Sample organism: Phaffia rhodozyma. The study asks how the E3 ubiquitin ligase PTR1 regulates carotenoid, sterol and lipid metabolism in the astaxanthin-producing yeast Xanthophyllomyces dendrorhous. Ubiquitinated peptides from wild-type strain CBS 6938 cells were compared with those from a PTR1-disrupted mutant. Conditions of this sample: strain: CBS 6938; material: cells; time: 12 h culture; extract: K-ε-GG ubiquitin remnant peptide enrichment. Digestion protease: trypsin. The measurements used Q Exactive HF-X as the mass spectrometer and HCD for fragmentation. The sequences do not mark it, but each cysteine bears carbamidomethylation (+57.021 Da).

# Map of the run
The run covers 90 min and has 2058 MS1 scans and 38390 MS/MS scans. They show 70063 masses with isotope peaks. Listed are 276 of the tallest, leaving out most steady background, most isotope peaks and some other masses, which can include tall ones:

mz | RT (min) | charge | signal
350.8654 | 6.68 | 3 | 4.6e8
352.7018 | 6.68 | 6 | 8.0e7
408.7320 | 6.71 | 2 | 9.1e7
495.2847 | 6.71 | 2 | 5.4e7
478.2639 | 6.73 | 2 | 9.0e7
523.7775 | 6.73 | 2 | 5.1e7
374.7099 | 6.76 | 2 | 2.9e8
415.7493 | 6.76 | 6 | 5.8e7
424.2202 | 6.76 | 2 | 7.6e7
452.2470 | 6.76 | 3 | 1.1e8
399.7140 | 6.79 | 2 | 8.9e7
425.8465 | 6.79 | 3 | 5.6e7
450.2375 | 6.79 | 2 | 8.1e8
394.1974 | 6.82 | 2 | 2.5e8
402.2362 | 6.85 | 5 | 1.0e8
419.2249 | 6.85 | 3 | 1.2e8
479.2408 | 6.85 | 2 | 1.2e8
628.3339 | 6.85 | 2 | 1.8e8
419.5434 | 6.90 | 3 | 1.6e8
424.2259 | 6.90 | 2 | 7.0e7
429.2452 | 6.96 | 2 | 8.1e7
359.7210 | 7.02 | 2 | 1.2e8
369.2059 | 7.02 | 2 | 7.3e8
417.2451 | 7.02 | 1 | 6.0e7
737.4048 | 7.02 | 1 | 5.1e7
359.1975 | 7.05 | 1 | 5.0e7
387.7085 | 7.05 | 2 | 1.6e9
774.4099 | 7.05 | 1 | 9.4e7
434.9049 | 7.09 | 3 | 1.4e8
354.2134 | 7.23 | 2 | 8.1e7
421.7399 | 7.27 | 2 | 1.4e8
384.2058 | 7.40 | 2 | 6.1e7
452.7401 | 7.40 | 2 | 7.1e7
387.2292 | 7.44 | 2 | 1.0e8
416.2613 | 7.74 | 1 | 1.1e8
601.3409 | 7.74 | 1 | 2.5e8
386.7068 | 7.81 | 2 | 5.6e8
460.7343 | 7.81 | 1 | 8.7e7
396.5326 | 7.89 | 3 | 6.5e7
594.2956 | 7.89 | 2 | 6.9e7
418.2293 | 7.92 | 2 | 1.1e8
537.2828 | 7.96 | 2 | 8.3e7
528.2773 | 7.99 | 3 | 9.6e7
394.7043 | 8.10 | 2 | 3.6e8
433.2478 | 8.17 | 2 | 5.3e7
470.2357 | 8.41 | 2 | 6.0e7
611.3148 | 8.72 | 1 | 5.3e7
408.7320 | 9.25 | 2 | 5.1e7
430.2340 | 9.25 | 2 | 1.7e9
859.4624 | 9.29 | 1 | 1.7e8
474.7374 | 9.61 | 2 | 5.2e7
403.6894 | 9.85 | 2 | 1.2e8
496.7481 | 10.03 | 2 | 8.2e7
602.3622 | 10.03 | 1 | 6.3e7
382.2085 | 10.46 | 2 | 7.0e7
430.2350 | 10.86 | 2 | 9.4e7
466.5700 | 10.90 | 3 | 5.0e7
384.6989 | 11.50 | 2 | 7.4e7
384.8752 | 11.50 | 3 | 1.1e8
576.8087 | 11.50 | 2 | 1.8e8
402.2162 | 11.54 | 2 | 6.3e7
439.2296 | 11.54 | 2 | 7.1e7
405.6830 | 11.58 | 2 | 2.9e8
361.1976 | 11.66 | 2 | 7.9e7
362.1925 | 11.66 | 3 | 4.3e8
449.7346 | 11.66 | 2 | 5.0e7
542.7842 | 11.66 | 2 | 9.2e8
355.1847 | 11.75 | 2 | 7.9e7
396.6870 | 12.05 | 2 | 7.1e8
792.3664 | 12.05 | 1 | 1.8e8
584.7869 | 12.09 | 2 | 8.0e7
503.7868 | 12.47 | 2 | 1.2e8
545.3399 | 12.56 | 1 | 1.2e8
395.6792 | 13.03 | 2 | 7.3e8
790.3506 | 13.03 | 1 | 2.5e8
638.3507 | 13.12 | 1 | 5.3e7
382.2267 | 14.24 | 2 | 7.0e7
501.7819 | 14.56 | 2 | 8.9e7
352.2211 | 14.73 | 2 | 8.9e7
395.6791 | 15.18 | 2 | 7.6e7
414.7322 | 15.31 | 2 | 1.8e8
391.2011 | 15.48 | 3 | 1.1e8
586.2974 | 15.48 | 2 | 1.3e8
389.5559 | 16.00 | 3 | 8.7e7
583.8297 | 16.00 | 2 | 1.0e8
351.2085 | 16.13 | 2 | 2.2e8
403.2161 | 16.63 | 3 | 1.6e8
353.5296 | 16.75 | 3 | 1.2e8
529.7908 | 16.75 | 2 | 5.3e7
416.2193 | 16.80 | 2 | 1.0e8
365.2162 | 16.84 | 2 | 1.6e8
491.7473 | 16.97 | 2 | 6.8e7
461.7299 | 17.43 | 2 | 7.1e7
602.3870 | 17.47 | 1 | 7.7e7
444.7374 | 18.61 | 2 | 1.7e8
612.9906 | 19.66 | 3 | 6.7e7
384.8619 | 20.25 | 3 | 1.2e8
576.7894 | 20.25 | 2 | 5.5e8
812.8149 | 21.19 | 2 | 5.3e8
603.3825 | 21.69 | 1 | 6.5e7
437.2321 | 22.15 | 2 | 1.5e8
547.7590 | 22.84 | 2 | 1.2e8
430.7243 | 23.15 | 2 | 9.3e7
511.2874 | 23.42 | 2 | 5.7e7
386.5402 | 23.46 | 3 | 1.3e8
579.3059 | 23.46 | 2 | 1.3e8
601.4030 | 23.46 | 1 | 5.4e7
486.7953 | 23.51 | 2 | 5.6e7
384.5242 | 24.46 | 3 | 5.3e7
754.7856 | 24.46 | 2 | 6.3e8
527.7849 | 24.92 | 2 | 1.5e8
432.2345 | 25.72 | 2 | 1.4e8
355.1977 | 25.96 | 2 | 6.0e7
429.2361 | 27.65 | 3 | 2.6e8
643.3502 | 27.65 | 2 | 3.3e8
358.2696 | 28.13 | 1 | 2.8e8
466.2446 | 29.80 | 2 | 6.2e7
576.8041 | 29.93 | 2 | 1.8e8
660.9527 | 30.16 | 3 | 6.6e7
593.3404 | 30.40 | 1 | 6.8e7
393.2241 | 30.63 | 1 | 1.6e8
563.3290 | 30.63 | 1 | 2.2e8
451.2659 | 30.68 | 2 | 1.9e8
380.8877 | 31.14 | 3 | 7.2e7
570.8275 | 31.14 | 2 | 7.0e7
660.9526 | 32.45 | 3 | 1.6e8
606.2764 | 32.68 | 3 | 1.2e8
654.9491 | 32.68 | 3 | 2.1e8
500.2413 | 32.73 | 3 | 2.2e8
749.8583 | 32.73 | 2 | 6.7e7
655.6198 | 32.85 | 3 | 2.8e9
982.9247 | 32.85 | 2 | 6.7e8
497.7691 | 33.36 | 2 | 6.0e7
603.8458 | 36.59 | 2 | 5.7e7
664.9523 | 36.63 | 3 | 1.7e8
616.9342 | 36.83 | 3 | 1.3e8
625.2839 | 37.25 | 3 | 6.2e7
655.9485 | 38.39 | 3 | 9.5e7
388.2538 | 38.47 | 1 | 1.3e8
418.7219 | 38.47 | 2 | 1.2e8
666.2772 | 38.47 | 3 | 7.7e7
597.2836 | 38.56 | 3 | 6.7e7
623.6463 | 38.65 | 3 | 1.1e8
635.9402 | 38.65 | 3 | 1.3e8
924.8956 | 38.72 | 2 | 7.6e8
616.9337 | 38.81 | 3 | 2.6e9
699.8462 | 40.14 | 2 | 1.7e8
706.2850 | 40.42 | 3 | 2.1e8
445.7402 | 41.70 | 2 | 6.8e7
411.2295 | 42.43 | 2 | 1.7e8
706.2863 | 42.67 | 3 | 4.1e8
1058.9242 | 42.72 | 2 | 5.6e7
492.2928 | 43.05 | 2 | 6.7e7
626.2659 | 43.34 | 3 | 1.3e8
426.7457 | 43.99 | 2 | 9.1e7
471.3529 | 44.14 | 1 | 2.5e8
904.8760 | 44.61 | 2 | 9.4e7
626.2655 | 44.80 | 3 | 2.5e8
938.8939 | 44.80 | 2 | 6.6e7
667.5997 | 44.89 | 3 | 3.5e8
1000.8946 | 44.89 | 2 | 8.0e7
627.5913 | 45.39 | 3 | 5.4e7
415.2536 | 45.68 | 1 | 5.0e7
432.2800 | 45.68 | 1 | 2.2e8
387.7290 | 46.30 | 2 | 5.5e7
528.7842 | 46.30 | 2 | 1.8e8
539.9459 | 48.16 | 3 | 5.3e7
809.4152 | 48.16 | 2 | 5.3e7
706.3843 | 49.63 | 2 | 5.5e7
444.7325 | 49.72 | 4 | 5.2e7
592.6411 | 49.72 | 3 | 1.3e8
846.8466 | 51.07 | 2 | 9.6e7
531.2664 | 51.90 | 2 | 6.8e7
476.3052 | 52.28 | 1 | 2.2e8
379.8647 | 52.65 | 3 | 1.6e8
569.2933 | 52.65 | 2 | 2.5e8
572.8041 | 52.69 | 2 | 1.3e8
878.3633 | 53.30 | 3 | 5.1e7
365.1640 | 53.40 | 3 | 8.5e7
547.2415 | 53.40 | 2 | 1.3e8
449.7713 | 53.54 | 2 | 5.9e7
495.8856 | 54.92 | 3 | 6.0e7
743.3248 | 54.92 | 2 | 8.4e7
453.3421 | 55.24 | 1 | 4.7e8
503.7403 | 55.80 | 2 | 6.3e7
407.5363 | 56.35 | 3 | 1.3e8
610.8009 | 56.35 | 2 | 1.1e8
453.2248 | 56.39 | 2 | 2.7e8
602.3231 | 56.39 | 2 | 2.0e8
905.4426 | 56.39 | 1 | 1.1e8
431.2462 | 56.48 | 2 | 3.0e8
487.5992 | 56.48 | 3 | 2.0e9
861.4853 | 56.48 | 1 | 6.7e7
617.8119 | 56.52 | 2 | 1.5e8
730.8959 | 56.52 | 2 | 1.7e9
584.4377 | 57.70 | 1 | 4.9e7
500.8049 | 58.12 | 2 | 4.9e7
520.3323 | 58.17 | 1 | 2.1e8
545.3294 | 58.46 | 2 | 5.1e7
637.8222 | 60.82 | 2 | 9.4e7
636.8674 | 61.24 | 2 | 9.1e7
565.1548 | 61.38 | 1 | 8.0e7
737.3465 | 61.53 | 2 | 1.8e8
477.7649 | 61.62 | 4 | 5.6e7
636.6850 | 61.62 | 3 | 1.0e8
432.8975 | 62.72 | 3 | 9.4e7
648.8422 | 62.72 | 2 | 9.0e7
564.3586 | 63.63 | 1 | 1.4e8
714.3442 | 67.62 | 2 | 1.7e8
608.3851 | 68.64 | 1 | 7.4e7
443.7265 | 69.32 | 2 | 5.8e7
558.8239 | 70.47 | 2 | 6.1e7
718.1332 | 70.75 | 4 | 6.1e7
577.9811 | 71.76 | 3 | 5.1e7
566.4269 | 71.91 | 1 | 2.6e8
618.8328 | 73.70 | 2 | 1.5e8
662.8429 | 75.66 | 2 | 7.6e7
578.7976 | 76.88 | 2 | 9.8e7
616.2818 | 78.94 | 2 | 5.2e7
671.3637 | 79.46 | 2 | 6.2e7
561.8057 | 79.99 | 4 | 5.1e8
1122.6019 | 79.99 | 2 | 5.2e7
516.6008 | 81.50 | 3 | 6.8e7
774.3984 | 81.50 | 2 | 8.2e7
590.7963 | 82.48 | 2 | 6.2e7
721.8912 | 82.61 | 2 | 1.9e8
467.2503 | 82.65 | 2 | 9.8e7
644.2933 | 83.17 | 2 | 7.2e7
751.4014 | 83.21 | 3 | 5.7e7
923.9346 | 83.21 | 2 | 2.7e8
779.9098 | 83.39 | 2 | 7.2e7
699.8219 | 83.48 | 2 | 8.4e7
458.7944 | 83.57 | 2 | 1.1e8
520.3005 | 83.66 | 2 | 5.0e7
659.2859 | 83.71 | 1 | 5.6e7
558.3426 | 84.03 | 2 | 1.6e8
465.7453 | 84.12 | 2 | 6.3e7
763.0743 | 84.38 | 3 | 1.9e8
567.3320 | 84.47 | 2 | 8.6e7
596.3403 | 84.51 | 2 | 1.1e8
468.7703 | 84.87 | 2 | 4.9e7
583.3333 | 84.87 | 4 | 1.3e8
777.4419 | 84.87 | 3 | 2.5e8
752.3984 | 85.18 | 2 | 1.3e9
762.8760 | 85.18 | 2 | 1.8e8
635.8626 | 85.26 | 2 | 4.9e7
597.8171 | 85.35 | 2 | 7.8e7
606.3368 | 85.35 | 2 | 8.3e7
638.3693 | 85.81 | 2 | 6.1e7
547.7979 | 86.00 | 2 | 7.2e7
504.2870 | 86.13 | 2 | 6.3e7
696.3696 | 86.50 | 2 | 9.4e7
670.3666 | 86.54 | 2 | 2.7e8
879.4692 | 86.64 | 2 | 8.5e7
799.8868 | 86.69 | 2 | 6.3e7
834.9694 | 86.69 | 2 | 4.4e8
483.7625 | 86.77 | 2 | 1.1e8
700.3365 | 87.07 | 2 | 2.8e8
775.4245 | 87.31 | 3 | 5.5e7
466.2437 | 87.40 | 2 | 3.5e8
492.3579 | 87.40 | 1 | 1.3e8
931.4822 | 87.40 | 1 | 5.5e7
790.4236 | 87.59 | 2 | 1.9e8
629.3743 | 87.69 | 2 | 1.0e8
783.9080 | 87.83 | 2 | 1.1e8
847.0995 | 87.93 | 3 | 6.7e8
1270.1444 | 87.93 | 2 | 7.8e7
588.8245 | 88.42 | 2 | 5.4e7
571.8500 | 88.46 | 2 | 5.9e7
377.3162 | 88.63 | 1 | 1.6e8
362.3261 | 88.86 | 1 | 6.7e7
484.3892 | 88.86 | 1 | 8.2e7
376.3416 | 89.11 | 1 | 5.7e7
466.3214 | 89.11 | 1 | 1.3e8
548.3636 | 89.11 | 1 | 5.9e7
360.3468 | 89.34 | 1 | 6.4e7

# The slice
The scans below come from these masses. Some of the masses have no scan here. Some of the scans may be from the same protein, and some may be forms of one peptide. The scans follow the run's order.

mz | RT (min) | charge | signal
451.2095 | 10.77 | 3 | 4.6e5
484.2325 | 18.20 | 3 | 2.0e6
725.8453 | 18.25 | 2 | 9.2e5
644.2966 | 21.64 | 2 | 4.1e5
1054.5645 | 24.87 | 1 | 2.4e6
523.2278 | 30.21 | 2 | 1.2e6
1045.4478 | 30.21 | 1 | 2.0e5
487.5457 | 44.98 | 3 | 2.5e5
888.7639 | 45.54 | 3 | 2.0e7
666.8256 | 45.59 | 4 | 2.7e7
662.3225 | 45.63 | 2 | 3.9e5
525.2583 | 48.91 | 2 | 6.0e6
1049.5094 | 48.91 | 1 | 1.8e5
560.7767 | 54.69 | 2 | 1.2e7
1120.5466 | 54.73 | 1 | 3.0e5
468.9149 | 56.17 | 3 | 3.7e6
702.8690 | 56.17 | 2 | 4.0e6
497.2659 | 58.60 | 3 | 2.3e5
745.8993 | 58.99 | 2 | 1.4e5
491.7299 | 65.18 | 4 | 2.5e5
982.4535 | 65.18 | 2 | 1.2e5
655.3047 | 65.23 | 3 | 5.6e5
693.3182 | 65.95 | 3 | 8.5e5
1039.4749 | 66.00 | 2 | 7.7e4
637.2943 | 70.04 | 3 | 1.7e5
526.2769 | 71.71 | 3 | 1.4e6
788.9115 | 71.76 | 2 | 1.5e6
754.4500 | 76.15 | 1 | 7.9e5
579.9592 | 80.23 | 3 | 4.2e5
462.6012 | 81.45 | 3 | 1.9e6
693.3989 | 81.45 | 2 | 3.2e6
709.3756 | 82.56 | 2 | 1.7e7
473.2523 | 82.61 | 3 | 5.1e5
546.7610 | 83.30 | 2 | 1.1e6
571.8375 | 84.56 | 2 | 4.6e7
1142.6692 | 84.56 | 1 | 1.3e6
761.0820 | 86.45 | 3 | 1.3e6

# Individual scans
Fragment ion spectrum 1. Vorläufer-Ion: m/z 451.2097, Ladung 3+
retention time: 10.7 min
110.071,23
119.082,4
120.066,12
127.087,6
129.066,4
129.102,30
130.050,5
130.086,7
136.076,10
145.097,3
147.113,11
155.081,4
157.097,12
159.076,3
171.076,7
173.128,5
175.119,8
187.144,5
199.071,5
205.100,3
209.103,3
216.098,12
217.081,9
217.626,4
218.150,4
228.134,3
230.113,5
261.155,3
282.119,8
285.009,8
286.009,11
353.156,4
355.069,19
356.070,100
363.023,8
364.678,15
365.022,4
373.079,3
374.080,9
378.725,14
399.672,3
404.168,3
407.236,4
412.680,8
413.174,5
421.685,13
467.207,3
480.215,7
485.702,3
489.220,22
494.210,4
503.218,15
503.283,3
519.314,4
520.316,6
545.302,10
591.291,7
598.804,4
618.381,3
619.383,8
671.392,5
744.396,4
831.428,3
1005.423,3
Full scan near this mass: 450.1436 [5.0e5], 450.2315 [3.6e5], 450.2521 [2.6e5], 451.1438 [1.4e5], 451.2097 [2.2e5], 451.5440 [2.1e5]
Assignment: TNHHGHTGYINT
Reliability: 0.65
Interpreted peaks: H immonium = 110.07; y1 = 120.07; Y immonium = 136.08; b2-NH3 = 199.07; b2 = 216.10; y2-NH3 = 217.08; b3 = 353.16; b8-H2O(2+) = 412.68; b8-NH3(2+) = 413.17; b8(2+) = 421.69; b9-H2O(2+) = 494.21; b9(2+) = 503.22; b9 = 1005.42

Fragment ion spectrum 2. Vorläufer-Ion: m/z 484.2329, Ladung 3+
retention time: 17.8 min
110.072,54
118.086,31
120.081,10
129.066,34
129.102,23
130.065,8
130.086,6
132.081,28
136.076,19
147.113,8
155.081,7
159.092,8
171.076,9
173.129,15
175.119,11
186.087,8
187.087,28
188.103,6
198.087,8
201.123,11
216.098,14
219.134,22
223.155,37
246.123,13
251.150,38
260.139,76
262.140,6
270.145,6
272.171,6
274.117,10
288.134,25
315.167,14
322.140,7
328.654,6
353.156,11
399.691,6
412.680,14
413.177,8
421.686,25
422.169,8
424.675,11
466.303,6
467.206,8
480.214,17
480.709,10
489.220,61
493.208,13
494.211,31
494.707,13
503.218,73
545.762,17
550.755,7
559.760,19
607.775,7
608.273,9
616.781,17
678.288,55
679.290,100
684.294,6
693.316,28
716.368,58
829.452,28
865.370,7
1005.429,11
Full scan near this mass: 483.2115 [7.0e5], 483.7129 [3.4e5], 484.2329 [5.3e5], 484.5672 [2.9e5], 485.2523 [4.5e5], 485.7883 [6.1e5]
Assignment: TNHHGHTGYINTV
Reliability: 0.99
Interpreted peaks: H immonium = 110.07; y1 = 118.09; Y immonium = 136.08; a2 = 188.10; b2-H2O = 198.09; y2-H2O = 201.12; b2 = 216.10; y2 = 219.13; y3-H2O = 315.17; internal TGY = 322.14; b3 = 353.16; b8-H2O(2+) = 412.68; b8-NH3(2+) = 413.18; b8(2+) = 421.69; b9-H2O(2+) = 494.21; b9-NH3(2+) = 494.71; b9(2+) = 503.22; b10-H2O(2+) = 550.76; b10(2+) = 559.76; b11-H2O(2+) = 607.78; b11-NH3(2+) = 608.27; b11(2+) = 616.78; b6 = 684.29; b9 = 1005.43

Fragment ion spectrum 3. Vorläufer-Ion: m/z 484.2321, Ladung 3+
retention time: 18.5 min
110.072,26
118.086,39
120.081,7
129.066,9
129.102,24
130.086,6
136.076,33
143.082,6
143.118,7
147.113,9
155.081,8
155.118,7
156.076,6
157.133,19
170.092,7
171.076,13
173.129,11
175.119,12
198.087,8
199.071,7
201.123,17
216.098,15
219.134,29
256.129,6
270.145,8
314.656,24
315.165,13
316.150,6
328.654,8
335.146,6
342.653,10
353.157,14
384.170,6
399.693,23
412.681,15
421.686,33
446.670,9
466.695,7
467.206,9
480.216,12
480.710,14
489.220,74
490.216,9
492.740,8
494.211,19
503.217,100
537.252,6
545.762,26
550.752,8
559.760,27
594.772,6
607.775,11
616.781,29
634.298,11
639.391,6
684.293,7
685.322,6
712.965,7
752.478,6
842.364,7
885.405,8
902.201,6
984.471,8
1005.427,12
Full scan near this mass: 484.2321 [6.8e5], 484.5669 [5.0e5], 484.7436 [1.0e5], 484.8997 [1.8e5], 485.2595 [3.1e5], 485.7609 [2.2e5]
Same precursor as scan 2. Shared peaks include scan 2's b6, b8(2+), b9, b9(2+), b10(2+), b11(2+), y1 and y2.
Assignment: TNHHGHTGYINTV
Reliability: 0.99
Interpreted peaks: H immonium = 110.07; y1 = 118.09; Y immonium = 136.08; b2-H2O = 198.09; b2-NH3 = 199.07; y2-H2O = 201.12; b2 = 216.10; y2 = 219.13; y3-H2O = 315.17; y3-NH3 = 316.15; b3-H2O = 335.15; b6(2+) = 342.65; b3 = 353.16; b7-H2O(2+) = 384.17; b8-H2O(2+) = 412.68; b8(2+) = 421.69; b4 = 490.22; b9-H2O(2+) = 494.21; b9(2+) = 503.22; b10-H2O(2+) = 550.75; b10(2+) = 559.76; b11-H2O(2+) = 607.78; b11(2+) = 616.78; b6 = 684.29; b8 = 842.36; b9 = 1005.43

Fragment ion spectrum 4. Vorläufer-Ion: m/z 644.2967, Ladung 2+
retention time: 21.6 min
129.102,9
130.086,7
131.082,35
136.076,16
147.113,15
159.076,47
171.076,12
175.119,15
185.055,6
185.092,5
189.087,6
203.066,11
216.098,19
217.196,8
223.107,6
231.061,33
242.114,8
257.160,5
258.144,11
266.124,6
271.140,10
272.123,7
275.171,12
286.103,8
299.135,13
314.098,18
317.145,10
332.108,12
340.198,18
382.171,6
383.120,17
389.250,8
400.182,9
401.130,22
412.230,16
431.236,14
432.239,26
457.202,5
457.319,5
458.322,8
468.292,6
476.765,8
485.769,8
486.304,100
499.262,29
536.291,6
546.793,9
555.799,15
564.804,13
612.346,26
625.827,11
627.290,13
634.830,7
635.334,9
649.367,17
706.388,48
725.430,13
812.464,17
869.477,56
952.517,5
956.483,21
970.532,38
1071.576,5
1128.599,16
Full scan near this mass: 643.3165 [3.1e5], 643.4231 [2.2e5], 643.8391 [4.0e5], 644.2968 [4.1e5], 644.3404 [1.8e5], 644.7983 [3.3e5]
Assignment: DDTSYGYPK[GG]K
Reliability: 0.99
Interpreted peaks: y1-H2O = 129.10; y1-NH3 = 130.09; Y immonium = 136.08; y1 = 147.11; a2 = 203.07; b2 = 231.06; b3-H2O = 314.10; b3 = 332.11; y2 = 389.25; b4-H2O = 401.13; y3-H2O = 468.29; y3 = 486.30; y4 = 649.37; y5 = 706.39; y7 = 956.48
Looks chimeric with: SAGTTGSILSHQK (2+, m/z 643.84): b2 = 159.08; b3 = 216.10; y2 = 275.17; b4 = 317.15; y3 = 412.23; y4 = 499.26; y5 = 612.35; y6 = 725.43; y7 = 812.46; y8 = 869.48; y9 = 970.53; y10 = 1071.58; y11 = 1128.60

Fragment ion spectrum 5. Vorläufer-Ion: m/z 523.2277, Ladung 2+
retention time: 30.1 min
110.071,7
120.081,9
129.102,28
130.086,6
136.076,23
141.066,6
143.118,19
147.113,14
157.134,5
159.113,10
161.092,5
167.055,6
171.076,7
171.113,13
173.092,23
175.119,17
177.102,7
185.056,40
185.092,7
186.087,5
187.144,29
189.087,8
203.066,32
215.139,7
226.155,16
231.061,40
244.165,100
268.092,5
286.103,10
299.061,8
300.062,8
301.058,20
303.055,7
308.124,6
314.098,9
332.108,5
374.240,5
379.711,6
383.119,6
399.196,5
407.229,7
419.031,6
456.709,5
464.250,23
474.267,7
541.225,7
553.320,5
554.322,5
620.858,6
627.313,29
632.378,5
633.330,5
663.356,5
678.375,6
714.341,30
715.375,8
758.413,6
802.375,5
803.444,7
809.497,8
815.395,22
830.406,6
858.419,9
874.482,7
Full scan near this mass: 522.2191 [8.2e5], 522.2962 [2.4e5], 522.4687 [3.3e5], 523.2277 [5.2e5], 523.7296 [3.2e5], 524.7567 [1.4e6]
Relative to scan 4, this peptide measures about 242.14 Da lighter. The peaks in common include that scan's b2, b3 and y1. Moved by the same mass: that scan's y3 to 244.17 (y2 here), y4 to 407.23 (y3 here), y5 to 464.25 (y4 here), y7 to 714.34 (y6 here).
Assignment: DDTSYGYPK
Reliability: 0.99
Interpreted peaks: y1-H2O = 129.10; y1-NH3 = 130.09; Y immonium = 136.08; y1 = 147.11; internal TS-CO = 161.09; internal TS-H2O = 171.08; internal TS = 189.09; a2 = 203.07; y2-H2O = 226.16; b2 = 231.06; y2 = 244.17; internal SYG = 308.12; b3-H2O = 314.10; b3 = 332.11; y7-H2O(2+) = 399.20; y3 = 407.23; y8-H2O(2+) = 456.71; y4 = 464.25; y5 = 627.31; y6 = 714.34; y7 = 815.40

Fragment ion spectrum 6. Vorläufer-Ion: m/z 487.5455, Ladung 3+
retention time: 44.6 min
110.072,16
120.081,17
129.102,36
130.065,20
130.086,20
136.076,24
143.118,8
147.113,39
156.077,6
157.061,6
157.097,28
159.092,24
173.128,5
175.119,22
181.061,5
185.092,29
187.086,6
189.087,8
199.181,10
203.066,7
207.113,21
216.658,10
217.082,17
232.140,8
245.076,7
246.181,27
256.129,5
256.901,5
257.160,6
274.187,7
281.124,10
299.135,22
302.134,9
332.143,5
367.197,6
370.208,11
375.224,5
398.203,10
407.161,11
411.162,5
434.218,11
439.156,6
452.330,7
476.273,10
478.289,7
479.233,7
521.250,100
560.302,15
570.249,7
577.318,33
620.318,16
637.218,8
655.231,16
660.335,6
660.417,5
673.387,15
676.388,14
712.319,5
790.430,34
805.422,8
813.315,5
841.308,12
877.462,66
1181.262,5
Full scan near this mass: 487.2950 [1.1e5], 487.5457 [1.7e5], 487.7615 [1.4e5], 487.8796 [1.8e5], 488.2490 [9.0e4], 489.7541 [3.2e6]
Assignment: DEGHSEWVSCVR
Reliability: 0.99
Interpreted peaks: H immonium = 110.07; W immonium = 159.09; y1 = 175.12; a2 = 217.08; b2 = 245.08; y2-NH3 = 257.16; y2 = 274.19; a4 = 411.16; y3 = 434.22; b4 = 439.16; y4 = 521.25; y5 = 620.32; b6-H2O = 637.22; b6 = 655.23; a7 = 813.32; b7 = 841.31

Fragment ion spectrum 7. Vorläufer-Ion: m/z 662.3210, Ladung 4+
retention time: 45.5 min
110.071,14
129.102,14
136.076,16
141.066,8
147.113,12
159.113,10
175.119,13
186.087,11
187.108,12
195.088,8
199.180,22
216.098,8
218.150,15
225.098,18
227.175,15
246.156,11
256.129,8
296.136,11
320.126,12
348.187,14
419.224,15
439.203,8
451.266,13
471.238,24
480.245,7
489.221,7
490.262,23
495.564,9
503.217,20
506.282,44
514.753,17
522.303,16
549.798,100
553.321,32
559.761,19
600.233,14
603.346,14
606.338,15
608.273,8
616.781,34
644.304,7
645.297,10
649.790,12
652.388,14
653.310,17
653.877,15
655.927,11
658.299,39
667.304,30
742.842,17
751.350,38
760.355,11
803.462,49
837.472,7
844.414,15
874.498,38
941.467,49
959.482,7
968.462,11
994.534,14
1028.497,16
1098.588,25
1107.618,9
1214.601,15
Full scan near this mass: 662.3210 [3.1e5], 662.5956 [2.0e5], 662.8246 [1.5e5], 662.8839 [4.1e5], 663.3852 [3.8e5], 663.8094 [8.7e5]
Assignment: not identified

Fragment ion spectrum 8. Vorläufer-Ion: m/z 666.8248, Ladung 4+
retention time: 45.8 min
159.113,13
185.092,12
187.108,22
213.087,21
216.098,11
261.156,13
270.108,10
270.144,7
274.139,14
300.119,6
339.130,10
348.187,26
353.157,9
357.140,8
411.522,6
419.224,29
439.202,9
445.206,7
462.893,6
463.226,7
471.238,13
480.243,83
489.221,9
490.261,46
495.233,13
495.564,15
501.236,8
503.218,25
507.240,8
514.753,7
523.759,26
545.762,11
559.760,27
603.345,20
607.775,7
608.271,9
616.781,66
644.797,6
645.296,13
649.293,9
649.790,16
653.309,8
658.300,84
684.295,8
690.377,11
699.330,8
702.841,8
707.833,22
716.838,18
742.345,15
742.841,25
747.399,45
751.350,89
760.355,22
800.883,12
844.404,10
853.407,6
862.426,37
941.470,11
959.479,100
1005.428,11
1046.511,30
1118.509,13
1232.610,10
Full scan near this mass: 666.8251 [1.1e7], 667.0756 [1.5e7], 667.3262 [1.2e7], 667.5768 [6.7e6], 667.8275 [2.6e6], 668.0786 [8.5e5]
Against scan 2, the neutral mass is about 1213.59 Da heavier. Shared peaks include that scan's b2, b3, b6, b9, b9(2+), b10(2+) and b11(2+).
Assignment: TNHHGHTGYINTVSVSPDGSLAASGGK
Reliability: 0.99
Interpreted peaks: internal SP = 185.09; y2-NH3 = 187.11; internal PD = 213.09; b2 = 216.10; y3 = 261.16; internal PDG = 270.11; internal SVS = 274.14; internal SPD = 300.12; y4 = 348.19; b3 = 353.16; internal SPDG = 357.14; b11(3+) = 411.52; y5 = 419.22; b12(3+) = 445.21; y11-H2O(2+) = 471.24; y11(2+) = 480.24; y6 = 490.26; b9(2+) = 503.22; b14(3+) = 507.24; y12-H2O(2+) = 514.75; y12(2+) = 523.76; b10(2+) = 559.76; y7 = 603.35; b11-H2O(2+) = 607.78; b11-NH3(2+) = 608.27; b11(2+) = 616.78; b12-H2O(2+) = 658.30; b6 = 684.30; y8 = 690.38; b13-H2O(2+) = 707.83; b13(2+) = 716.84; y9 = 747.40; b14-H2O(2+) = 751.35; b14(2+) = 760.36; b15-H2O(2+) = 800.88; b16(2+) = 853.41; y10 = 862.43; y11-H2O = 941.47; y11 = 959.48; b9 = 1005.43; y12 = 1046.51; b10 = 1118.51; y14 = 1232.61

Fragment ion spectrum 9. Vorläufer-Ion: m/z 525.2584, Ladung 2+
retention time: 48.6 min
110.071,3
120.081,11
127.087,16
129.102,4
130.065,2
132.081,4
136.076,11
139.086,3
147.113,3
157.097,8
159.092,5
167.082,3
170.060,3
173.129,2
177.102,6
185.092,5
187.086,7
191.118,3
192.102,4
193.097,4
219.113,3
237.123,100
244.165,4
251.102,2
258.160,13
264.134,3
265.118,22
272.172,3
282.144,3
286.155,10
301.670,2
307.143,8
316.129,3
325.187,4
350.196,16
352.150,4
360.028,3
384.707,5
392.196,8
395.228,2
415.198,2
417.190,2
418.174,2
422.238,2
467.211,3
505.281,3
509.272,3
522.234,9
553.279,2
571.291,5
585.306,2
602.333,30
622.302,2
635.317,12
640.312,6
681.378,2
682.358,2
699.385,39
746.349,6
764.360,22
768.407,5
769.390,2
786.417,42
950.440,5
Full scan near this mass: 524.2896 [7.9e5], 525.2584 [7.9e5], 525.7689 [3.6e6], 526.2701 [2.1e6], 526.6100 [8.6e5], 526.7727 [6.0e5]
Assignment: VWELSQCK
Reliability: 0.99
Interpreted peaks: y1-H2O = 129.10; y1 = 147.11; W immonium = 159.09; a2 = 258.16; b2 = 286.16; y2 = 307.14; b3 = 415.20; y3-H2O = 417.19; y3-NH3 = 418.17; y7-NH3(2+) = 467.21; y4 = 522.23; y5 = 635.32; y6-H2O = 746.35; y6 = 764.36; y7 = 950.44
Looks chimeric with: TYSPPLNMK (2+, m/z 525.77): b2 = 265.12; b3 = 352.15; y3 = 392.20; y4 = 505.28; y5 = 602.33; y6 = 699.39; y7 = 786.42

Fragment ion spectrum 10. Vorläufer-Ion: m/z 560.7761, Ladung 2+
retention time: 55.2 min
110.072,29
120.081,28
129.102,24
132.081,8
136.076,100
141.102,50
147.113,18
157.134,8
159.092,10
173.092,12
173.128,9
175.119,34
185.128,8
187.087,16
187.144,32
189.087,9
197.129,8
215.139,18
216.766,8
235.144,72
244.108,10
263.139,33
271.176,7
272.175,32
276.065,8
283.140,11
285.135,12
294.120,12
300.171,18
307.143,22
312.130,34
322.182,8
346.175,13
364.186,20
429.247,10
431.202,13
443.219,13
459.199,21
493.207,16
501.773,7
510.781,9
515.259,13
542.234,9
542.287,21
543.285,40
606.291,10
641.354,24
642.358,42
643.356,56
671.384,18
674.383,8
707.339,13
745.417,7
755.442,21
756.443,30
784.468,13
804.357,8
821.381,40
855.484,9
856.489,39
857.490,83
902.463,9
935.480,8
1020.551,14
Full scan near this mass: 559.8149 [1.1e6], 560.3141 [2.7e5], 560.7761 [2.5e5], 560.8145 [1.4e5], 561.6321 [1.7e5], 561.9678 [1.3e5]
Assignment: LWNTLGECK
Reliability: 0.90
Interpreted peaks: y1-H2O = 129.10; y1 = 147.11; W immonium = 159.09; a2 = 272.18; b2 = 300.17; y2 = 307.14; y4 = 493.21; b4 = 515.26; y5 = 606.29; y6 = 707.34; y7-NH3 = 804.36; y7 = 821.38
Looks chimeric with: VYTIVVHMR (2+, m/z 559.31): y1 = 175.12; b2 = 263.14; b3 = 364.19; y3 = 443.22; y4 = 542.29; y5 = 641.35; y7 = 855.48

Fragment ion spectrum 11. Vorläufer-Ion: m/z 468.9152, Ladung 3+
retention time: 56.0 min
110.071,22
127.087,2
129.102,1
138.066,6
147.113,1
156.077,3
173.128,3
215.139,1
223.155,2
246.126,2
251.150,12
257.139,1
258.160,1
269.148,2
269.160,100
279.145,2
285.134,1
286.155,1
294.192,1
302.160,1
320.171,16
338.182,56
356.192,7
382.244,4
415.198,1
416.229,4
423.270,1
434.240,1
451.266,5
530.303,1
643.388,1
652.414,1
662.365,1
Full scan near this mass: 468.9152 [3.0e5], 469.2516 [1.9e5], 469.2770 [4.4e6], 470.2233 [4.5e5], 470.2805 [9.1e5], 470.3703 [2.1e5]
Compared with scan 9, this peptide measures about 355.22 Da heavier. Shared peaks include that scan's b2, b3 and y1. Moved by the same mass: that scan's y2 to 662.37 (y4 here).
Assignment: VWELSQCK[GG]LK
Reliability: 0.85
Interpreted peaks: y1-H2O = 129.10; y1 = 147.11; a2 = 258.16; b2 = 286.16; b3 = 415.20; y4 = 662.37

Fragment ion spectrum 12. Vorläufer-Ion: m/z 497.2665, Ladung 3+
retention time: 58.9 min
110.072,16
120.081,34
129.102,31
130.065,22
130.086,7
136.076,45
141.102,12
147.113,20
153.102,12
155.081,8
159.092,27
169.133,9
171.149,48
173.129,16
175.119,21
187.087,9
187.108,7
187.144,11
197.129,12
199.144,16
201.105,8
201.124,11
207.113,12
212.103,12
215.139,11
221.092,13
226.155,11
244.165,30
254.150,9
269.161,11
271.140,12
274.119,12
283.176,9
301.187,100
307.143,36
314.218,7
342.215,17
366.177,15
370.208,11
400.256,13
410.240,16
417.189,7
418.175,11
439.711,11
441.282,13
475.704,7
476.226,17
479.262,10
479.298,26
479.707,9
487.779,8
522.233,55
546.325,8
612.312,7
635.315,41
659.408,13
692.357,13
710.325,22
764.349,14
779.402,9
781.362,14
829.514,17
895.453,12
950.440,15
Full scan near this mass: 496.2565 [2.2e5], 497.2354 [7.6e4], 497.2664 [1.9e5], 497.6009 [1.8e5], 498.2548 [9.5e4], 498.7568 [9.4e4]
Relative to scan 9, this peptide measures about 440.28 Da heavier. Shared peaks include scan 9's y1, y2, y4, y5 and y7.
Assignment: VVK[GG]VWELSQCK
Reliability: 0.99
Interpreted peaks: y1-H2O = 129.10; y1-NH3 = 130.09; y1 = 147.11; W immonium = 159.09; a2 = 171.15; b2 = 199.14; y2 = 307.14; y3-H2O = 417.19; y3-NH3 = 418.18; b3 = 441.28; y4 = 522.23; y5 = 635.32; y7 = 950.44

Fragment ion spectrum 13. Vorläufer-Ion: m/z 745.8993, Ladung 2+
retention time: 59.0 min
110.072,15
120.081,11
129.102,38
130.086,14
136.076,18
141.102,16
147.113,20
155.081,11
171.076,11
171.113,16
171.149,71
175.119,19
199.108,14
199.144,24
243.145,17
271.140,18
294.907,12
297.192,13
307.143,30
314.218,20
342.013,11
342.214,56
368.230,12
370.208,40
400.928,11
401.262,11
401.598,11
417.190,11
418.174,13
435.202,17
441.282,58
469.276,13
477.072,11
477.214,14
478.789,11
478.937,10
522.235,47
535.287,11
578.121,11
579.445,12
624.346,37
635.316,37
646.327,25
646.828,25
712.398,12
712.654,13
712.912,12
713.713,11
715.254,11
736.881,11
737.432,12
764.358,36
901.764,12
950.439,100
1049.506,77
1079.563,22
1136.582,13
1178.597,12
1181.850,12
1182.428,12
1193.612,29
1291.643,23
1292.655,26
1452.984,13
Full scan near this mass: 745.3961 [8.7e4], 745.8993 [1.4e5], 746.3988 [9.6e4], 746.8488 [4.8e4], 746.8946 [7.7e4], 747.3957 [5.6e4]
Assignment: VVK[GG]VWELSQCK with an M+1 precursor
Reliability: 0.99
Interpreted peaks: y1-H2O = 129.10; y1-NH3 = 130.09; y1 = 147.11; a2 = 171.15; b2 = 199.14; y2 = 307.14; internal VK[GG]-CO = 314.22; internal VK[GG] = 342.21; y3-H2O = 417.19; y3-NH3 = 418.17; y3 = 435.20; b3 = 441.28; y4 = 522.24; y5 = 635.32; y9(2+) = 646.33; y9(2+) isotope = 646.83; precursor-NH3(2+) = 736.88; y6 = 764.36; y7 = 950.44; y8 = 1049.51; y9 = 1291.64; y9 isotope = 1292.66

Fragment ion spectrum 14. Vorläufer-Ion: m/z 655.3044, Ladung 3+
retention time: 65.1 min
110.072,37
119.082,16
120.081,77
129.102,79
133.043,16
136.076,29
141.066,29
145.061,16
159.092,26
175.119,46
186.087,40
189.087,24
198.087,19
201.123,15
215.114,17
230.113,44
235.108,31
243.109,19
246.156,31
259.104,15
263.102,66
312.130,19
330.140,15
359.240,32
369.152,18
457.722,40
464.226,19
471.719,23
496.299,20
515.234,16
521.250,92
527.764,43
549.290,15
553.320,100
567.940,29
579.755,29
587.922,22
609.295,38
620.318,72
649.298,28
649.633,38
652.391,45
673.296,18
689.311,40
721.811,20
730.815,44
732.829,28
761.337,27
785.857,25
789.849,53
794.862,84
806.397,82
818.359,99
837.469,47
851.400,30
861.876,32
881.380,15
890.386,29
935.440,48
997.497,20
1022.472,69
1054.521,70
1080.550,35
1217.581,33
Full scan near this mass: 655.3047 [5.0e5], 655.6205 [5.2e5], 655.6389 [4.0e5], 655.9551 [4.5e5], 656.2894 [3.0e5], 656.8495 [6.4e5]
Against scan 6, the neutral mass is about 503.28 Da heavier. Recurring here: that scan's y1, y4 and y5.
Assignment: FDIKDEGHSEWVSCVR
Reliability: 0.99
Interpreted peaks: H immonium = 110.07; F immonium = 120.08; C(cam) immonium = 133.04; W immonium = 159.09; y1 = 175.12; a2 = 235.11; b2 = 263.10; b8(2+) = 471.72; b9(2+) = 515.23; y4 = 521.25; y14(3+) = 567.94; b10(2+) = 579.76; y5 = 620.32; precursor-H2O(3+) = 649.30; precursor-NH3(3+) = 649.63; y11(2+) = 673.30; y12-H2O(2+) = 721.81; y12(2+) = 730.82; y13-H2O(2+) = 785.86; y13(2+) = 794.86; y6 = 806.40; y14(2+) = 851.40; y7 = 935.44; y8 = 1022.47
Looks chimeric with: GGAGSGGGSCYGCGQVGHLAR (3+, m/z 655.62): b3 = 186.09; b4 = 243.11; y2 = 246.16; b5 = 330.14; y3 = 359.24; y4 = 496.30; y5 = 553.32; y6 = 652.39; y8 = 837.47; y9 = 997.50; y10 = 1054.52; y11 = 1217.58

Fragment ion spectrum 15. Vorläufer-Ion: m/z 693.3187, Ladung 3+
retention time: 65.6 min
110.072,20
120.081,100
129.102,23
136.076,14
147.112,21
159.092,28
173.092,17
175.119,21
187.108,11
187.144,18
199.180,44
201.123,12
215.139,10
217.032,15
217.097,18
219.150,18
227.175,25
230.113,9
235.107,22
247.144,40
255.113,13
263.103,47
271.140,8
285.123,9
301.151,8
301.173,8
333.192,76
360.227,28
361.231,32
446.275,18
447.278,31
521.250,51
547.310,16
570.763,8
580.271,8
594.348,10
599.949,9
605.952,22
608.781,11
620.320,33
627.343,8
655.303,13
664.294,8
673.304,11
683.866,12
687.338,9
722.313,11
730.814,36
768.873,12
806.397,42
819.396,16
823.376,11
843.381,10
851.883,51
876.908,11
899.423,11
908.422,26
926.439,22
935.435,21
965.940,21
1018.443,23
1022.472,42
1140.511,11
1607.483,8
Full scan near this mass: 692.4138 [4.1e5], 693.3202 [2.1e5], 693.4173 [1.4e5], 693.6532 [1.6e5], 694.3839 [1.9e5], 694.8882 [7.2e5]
Relative to scan 14, this peptide measures about 114.04 Da heavier. The peaks in common include that scan's y1, y4, y5, y6, y7, y8, y11(2+) and y12(2+). Moved by the same mass, divided by the ion's charge: that scan's y13(2+) to 851.88, y14(2+) to 908.42, y14(3+) to 605.95.
Assignment: FDIK[GG]DEGHSEWVSCVR
Reliability: 0.99
Interpreted peaks: H immonium = 110.07; F immonium = 120.08; W immonium = 159.09; y1 = 175.12; internal VS = 187.11; a2 = 235.11; b2 = 263.10; b4-NH3(2+) = 301.15; y4 = 521.25; y9(2+) = 580.27; y14(3+) = 605.95; y10(2+) = 608.78; y5 = 620.32; y11-H2O(2+) = 664.29; y11(2+) = 673.30; y12(2+) = 730.81; y6 = 806.40; y13(2+) = 851.88; y14-H2O(2+) = 899.42; y14(2+) = 908.42; y7 = 935.44; y15(2+) = 965.94; y8 = 1022.47

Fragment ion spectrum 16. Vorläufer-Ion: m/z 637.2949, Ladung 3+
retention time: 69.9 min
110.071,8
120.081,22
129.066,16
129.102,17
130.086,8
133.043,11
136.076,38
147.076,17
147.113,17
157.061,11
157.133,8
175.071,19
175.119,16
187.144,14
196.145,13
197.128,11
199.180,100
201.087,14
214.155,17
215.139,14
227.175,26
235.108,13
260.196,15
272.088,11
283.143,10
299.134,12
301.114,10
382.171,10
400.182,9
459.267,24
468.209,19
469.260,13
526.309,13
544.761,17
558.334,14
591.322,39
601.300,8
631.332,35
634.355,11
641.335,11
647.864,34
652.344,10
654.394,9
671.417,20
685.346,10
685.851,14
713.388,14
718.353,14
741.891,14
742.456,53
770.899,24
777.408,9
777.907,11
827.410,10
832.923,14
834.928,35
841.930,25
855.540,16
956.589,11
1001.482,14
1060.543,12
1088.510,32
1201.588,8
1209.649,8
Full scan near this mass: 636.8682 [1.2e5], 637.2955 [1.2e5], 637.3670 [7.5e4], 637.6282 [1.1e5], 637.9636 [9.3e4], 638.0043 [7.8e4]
Assignment: SSDGQYALSSSWDHTLR
Reliability: 0.99
Interpreted peaks: H immonium = 110.07; Y immonium = 136.08; a2 = 147.08; b2-H2O = 157.06; b2 = 175.07; y1 = 175.12; b3-H2O = 272.09; internal DGQ = 301.11; y4 = 526.31; y9(2+) = 544.76; y10(2+) = 601.30; y5 = 641.34; y12(2+) = 718.35; y6 = 827.41; y8 = 1001.48; y9 = 1088.51; y10 = 1201.59

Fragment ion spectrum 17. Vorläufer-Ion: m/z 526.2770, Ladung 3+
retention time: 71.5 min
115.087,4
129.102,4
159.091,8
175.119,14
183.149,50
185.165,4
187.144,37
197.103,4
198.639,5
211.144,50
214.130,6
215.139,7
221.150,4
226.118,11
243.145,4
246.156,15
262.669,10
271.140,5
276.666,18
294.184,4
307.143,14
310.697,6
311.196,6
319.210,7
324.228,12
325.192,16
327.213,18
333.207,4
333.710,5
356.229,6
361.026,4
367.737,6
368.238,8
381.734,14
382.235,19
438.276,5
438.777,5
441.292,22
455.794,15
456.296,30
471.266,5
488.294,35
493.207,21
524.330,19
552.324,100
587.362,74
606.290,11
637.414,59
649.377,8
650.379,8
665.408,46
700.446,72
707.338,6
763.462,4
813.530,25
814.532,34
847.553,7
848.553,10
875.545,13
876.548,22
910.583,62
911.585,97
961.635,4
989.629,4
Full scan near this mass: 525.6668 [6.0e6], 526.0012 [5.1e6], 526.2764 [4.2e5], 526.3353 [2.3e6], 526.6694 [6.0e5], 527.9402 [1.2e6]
Against scan 10, the neutral mass is about 456.27 Da heavier. Shared peaks include that scan's y2, y4, y5 and y6.
Assignment: TIK[GG]LWNTLGECK
Reliability: 0.90
Interpreted peaks: y1-H2O = 129.10; W immonium = 159.09; a2 = 187.14; b2 = 215.14; y2 = 307.14; y4 = 493.21; y5 = 606.29; y6 = 707.34

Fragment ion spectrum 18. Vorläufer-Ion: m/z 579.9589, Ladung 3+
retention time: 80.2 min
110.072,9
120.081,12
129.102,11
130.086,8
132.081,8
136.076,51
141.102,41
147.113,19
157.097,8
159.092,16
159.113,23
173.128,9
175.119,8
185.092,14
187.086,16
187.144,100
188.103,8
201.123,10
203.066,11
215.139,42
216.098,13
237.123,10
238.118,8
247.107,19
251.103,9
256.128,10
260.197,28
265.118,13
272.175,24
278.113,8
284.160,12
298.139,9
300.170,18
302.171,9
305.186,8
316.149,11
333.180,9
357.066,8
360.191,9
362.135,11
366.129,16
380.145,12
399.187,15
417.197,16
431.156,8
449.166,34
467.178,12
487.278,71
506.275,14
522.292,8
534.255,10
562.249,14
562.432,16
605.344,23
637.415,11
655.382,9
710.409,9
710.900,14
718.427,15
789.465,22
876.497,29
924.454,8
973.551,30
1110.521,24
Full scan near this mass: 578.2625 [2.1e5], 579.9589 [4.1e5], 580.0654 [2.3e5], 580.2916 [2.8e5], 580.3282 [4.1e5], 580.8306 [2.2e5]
Against scan 10, the neutral mass is about 617.32 Da heavier. The peaks in common include that scan's b2 and y1. Moved by the same mass: scan 10's y2 to 924.45 (y6 here), y4 to 1110.52 (y8 here).
Assignment: LWNTLGECK[GG]FDIK
Reliability: 0.90
Interpreted peaks: F immonium = 120.08; y1-H2O = 129.10; y1-NH3 = 130.09; y1 = 147.11; W immonium = 159.09; y2 = 260.20; a2 = 272.18; b2 = 300.17; y4 = 522.29; y6 = 924.45; y8 = 1110.52
Looks chimeric with: SVPSALVMSIR (2+, m/z 580.33): y1 = 175.12; b3 = 284.16; y4 = 506.28; y5 = 605.34; y6 = 718.43; y7 = 789.47; y8 = 876.50; y9 = 973.55

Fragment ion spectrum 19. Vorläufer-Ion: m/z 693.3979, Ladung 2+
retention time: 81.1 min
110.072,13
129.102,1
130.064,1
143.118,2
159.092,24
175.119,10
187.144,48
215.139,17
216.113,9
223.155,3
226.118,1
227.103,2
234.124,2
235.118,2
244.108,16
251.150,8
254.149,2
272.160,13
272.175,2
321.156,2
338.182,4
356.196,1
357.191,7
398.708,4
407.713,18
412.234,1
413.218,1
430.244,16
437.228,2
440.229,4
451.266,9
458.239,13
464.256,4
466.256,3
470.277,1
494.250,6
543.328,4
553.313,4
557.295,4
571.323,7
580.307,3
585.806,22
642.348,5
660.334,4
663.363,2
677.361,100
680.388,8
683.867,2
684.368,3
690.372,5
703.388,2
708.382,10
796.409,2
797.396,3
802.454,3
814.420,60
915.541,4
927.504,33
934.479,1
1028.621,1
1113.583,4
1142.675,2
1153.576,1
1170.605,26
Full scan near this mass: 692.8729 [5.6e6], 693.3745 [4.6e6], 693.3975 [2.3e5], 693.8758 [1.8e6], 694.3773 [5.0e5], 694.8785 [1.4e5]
Assignment: DKNIIVWQLTR
Reliability: 0.90
Interpreted peaks: W immonium = 159.09; y1 = 175.12; b2-H2O = 226.12; b2-NH3 = 227.10; y5 = 703.39; y6 = 802.45; y7 = 915.54; y8 = 1028.62; y9 = 1142.68

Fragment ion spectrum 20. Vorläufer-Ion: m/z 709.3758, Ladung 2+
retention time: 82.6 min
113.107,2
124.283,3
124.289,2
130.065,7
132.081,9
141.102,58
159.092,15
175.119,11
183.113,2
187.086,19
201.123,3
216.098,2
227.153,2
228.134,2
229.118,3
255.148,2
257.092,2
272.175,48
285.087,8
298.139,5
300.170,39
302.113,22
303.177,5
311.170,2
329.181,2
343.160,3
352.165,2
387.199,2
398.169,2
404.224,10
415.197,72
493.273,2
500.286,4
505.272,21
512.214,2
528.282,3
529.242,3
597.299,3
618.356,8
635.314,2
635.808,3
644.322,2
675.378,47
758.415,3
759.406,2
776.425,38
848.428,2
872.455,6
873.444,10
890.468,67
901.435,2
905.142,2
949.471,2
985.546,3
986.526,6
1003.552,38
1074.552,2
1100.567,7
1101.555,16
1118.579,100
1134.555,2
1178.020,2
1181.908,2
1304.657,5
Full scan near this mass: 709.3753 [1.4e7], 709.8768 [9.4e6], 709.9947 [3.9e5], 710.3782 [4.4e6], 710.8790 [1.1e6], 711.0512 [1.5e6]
Assignment: LWDLNTGLTTQR
Reliability: 0.99
Interpreted peaks: W immonium = 159.09; y1 = 175.12; internal DL-CO = 201.12; internal NT = 216.10; internal LN = 228.13; internal DL = 229.12; a2 = 272.18; b2 = 300.17; internal WD = 302.11; y2 = 303.18; internal LNT-H2O = 311.17; internal LNT = 329.18; internal DLN = 343.16; a3 = 387.20; y3 = 404.22; b3 = 415.20; y9-H2O(2+) = 493.27; a4 = 500.29; y4 = 505.27; b4 = 528.28; internal WDLN = 529.24; y5 = 618.36; y11-NH3(2+) = 644.32; y6 = 675.38; y7-H2O = 758.42; y7-NH3 = 759.41; y7 = 776.43; y8-H2O = 872.46; y8-NH3 = 873.44; y8 = 890.47; y9-H2O = 985.55; y9-NH3 = 986.53; y9 = 1003.55; y10-H2O = 1100.57; y10-NH3 = 1101.56; y10 = 1118.58; y11 = 1304.66

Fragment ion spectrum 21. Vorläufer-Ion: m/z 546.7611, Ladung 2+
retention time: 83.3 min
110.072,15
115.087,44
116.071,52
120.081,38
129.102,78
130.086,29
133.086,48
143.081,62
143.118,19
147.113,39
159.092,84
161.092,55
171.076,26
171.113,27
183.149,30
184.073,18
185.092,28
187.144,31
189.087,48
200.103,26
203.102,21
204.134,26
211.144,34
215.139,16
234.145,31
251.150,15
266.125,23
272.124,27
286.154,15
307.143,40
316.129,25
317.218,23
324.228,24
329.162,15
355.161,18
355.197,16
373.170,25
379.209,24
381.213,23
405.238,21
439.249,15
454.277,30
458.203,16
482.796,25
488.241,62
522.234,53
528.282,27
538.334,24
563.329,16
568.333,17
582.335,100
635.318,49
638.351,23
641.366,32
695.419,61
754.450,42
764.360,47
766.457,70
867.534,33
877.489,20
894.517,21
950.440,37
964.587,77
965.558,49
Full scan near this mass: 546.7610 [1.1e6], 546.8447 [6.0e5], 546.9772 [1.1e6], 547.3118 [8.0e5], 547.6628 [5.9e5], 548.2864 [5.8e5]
Compared with scan 9, this peptide measures about 43.01 Da heavier. Shared peaks include that scan's y1, y2, y4, y5, y6 and y7. Moved by the same mass: that scan's b2 to 329.16, b3 to 458.20.
Assignment: [Carbamyl]-VWELSQCK
Reliability: 0.90
Interpreted peaks: a1 = 115.09; y1-H2O = 129.10; y1-NH3 = 130.09; b1 = 143.08; y1 = 147.11; W immonium = 159.09; y2 = 307.14; b2 = 329.16; b3 = 458.20; y4 = 522.23; y5 = 635.32; y6 = 764.36; y7 = 950.44

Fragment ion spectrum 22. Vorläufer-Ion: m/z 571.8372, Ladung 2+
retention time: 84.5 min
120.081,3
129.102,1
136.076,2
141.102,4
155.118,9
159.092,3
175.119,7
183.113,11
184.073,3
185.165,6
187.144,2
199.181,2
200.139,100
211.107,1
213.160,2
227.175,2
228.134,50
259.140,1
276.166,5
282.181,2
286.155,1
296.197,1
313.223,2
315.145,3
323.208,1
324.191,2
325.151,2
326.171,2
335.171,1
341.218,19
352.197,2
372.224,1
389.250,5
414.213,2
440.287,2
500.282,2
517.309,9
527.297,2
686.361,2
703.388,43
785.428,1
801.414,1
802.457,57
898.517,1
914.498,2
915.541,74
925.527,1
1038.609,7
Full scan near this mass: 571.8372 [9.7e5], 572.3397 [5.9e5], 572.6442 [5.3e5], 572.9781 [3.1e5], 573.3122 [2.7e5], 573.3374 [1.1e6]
Compared with scan 19, this peptide measures about 243.12 Da lighter. Shared peaks include that scan's y1, y5, y6 and y7.
Assignment: NIIVWQLTR
Reliability: 0.99
Interpreted peaks: W immonium = 159.09; y1 = 175.12; internal IV-CO = 185.17; internal II-CO = 199.18; a2 = 200.14; b2-NH3 = 211.11; internal IV = 213.16; internal II = 227.18; b2 = 228.13; y2-NH3 = 259.14; y2 = 276.17; internal VW = 286.16; a3 = 313.22; internal WQ = 315.15; b3-H2O = 323.21; b3-NH3 = 324.19; b3 = 341.22; y5(2+) = 352.20; y3-NH3 = 372.22; y3 = 389.25; internal VWQ = 414.21; b4 = 440.29; y4-NH3 = 500.28; y4 = 517.31; internal IVWQ = 527.30; y5-NH3 = 686.36; y5 = 703.39; y6-NH3 = 785.43; y6 = 802.46; y7-NH3 = 898.52; y7 = 915.54

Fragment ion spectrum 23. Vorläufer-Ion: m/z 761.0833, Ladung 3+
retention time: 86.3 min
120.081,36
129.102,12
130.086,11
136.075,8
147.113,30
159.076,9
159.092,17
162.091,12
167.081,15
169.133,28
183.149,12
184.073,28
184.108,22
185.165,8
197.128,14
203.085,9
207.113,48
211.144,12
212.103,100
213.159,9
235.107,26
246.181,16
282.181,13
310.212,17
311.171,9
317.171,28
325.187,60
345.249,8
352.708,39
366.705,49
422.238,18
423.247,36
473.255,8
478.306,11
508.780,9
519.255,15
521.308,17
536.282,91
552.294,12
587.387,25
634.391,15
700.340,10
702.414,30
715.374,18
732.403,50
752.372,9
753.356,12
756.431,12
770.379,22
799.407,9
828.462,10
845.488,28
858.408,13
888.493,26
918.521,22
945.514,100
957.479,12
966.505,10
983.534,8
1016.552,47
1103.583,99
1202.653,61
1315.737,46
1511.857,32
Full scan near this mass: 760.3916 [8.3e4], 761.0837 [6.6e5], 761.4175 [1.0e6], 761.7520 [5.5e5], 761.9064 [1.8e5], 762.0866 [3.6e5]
Assignment: FSPNPLNPVIVSAGWDK[GG]VVK
Reliability: 0.99
Interpreted peaks: F immonium = 120.08; y1-H2O = 129.10; y1-NH3 = 130.09; y1 = 147.11; internal SA = 159.08; W immonium = 159.09; internal PV-CO = 169.13; internal PL-CO = 183.15; internal PN-CO = 184.11; internal VI-CO = 185.17; internal PV = 197.13; a2 = 207.11; internal PL = 211.14; internal PN = 212.10; internal VI = 213.16; b2 = 235.11; y2 = 246.18; internal PVI = 310.21; internal NPV = 311.17; internal NPL = 325.19; y3 = 345.25; internal PNPL = 422.24; y8(2+) = 508.78; internal PLNPV = 521.31; internal PNPLN = 536.28; y9(2+) = 552.29; y4 = 587.39; internal PLNPVI = 634.39; y5 = 702.41; b7-H2O = 752.37; b7-NH3 = 753.36; y13(2+) = 756.43; b7 = 770.38; y6 = 888.49; y16(2+) = 918.52; y7 = 945.51; b9 = 966.51; y8 = 1016.55; y9 = 1103.58; y10 = 1202.65; y11 = 1315.74; y13 = 1511.86

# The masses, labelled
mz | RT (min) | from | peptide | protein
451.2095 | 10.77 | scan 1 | TNHHGHTGYINT (uncertain) | G protein beta subunit-like protein (A0A0F7SLI5), if the peptide is right
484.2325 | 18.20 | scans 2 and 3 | TNHHGHTGYINTV | G protein beta subunit-like protein (A0A0F7SLI5)
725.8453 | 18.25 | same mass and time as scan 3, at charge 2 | TNHHGHTGYINTV | G protein beta subunit-like protein (A0A0F7SLI5)
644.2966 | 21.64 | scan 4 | DDTSYGYPK[GG]K | G protein beta subunit-like protein (A0A0F7SLI5)
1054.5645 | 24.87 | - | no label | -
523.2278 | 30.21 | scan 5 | DDTSYGYPK | G protein beta subunit-like protein (A0A0F7SLI5)
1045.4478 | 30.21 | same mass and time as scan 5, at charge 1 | DDTSYGYPK | G protein beta subunit-like protein (A0A0F7SLI5)
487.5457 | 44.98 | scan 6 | DEGHSEWVSCVR | G protein beta subunit-like protein (A0A0F7SLI5)
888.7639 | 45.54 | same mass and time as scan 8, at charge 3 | TNHHGHTGYINTVSVSPDGSLAASGGK | G protein beta subunit-like protein (A0A0F7SLI5)
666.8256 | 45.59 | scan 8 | TNHHGHTGYINTVSVSPDGSLAASGGK | G protein beta subunit-like protein (A0A0F7SLI5)
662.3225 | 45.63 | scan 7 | no label | -
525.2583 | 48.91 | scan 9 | VWELSQCK | G protein beta subunit-like protein (A0A0F7SLI5)
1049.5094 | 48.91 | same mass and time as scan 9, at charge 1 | VWELSQCK | G protein beta subunit-like protein (A0A0F7SLI5)
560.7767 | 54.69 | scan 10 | LWNTLGECK | G protein beta subunit-like protein (A0A0F7SLI5)
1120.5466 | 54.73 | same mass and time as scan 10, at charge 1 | LWNTLGECK | G protein beta subunit-like protein (A0A0F7SLI5)
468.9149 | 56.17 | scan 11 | VWELSQCK[GG]LK | G protein beta subunit-like protein (A0A0F7SLI5)
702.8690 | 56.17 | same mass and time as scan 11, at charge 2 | VWELSQCK[GG]LK | G protein beta subunit-like protein (A0A0F7SLI5)
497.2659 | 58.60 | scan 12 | VVK[GG]VWELSQCK | G protein beta subunit-like protein (A0A0F7SLI5)
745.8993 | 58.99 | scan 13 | VVK[GG]VWELSQCK with an M+1 precursor | G protein beta subunit-like protein (A0A0F7SLI5)
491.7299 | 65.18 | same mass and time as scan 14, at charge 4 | FDIKDEGHSEWVSCVR | G protein beta subunit-like protein (A0A0F7SLI5)
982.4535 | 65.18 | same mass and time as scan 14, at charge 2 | FDIKDEGHSEWVSCVR | G protein beta subunit-like protein (A0A0F7SLI5)
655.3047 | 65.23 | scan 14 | FDIKDEGHSEWVSCVR | G protein beta subunit-like protein (A0A0F7SLI5)
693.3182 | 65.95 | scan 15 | FDIK[GG]DEGHSEWVSCVR | G protein beta subunit-like protein (A0A0F7SLI5)
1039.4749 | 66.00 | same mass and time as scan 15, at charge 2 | FDIK[GG]DEGHSEWVSCVR | G protein beta subunit-like protein (A0A0F7SLI5)
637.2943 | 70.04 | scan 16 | SSDGQYALSSSWDHTLR | G protein beta subunit-like protein (A0A0F7SLI5)
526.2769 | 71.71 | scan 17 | TIK[GG]LWNTLGECK | G protein beta subunit-like protein (A0A0F7SLI5)
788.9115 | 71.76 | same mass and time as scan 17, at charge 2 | TIK[GG]LWNTLGECK | G protein beta subunit-like protein (A0A0F7SLI5)
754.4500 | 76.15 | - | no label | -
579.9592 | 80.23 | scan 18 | LWNTLGECK[GG]FDIK | G protein beta subunit-like protein (A0A0F7SLI5)
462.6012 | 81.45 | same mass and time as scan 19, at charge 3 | DKNIIVWQLTR | G protein beta subunit-like protein (A0A0F7SLI5)
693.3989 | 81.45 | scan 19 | DKNIIVWQLTR | G protein beta subunit-like protein (A0A0F7SLI5)
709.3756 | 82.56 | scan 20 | LWDLNTGLTTQR | G protein beta subunit-like protein (A0A0F7SLI5)
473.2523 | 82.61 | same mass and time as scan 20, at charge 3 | LWDLNTGLTTQR | G protein beta subunit-like protein (A0A0F7SLI5)
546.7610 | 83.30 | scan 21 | [Carbamyl]-VWELSQCK | G protein beta subunit-like protein (A0A0F7SLI5)
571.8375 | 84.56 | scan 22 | NIIVWQLTR | G protein beta subunit-like protein (A0A0F7SLI5)
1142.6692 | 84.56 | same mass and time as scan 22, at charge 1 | NIIVWQLTR | G protein beta subunit-like protein (A0A0F7SLI5)
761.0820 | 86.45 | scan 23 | FSPNPLNPVIVSAGWDK[GG]VVK | G protein beta subunit-like protein (A0A0F7SLI5)

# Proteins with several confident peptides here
- Scans 2, 3, 4, 5, 6, 8, 9, 10, 11, 12, 13, 14, 15, 16, 17, 18, 19, 20, 21, 22 and 23: 17 peptides of G protein beta subunit-like protein (A0A0F7SLI5, Phaffia rhodozyma). These scans cover residues 66-86, 101-129 and 157-241 of its 337 residues. Scan 1 may belong here too.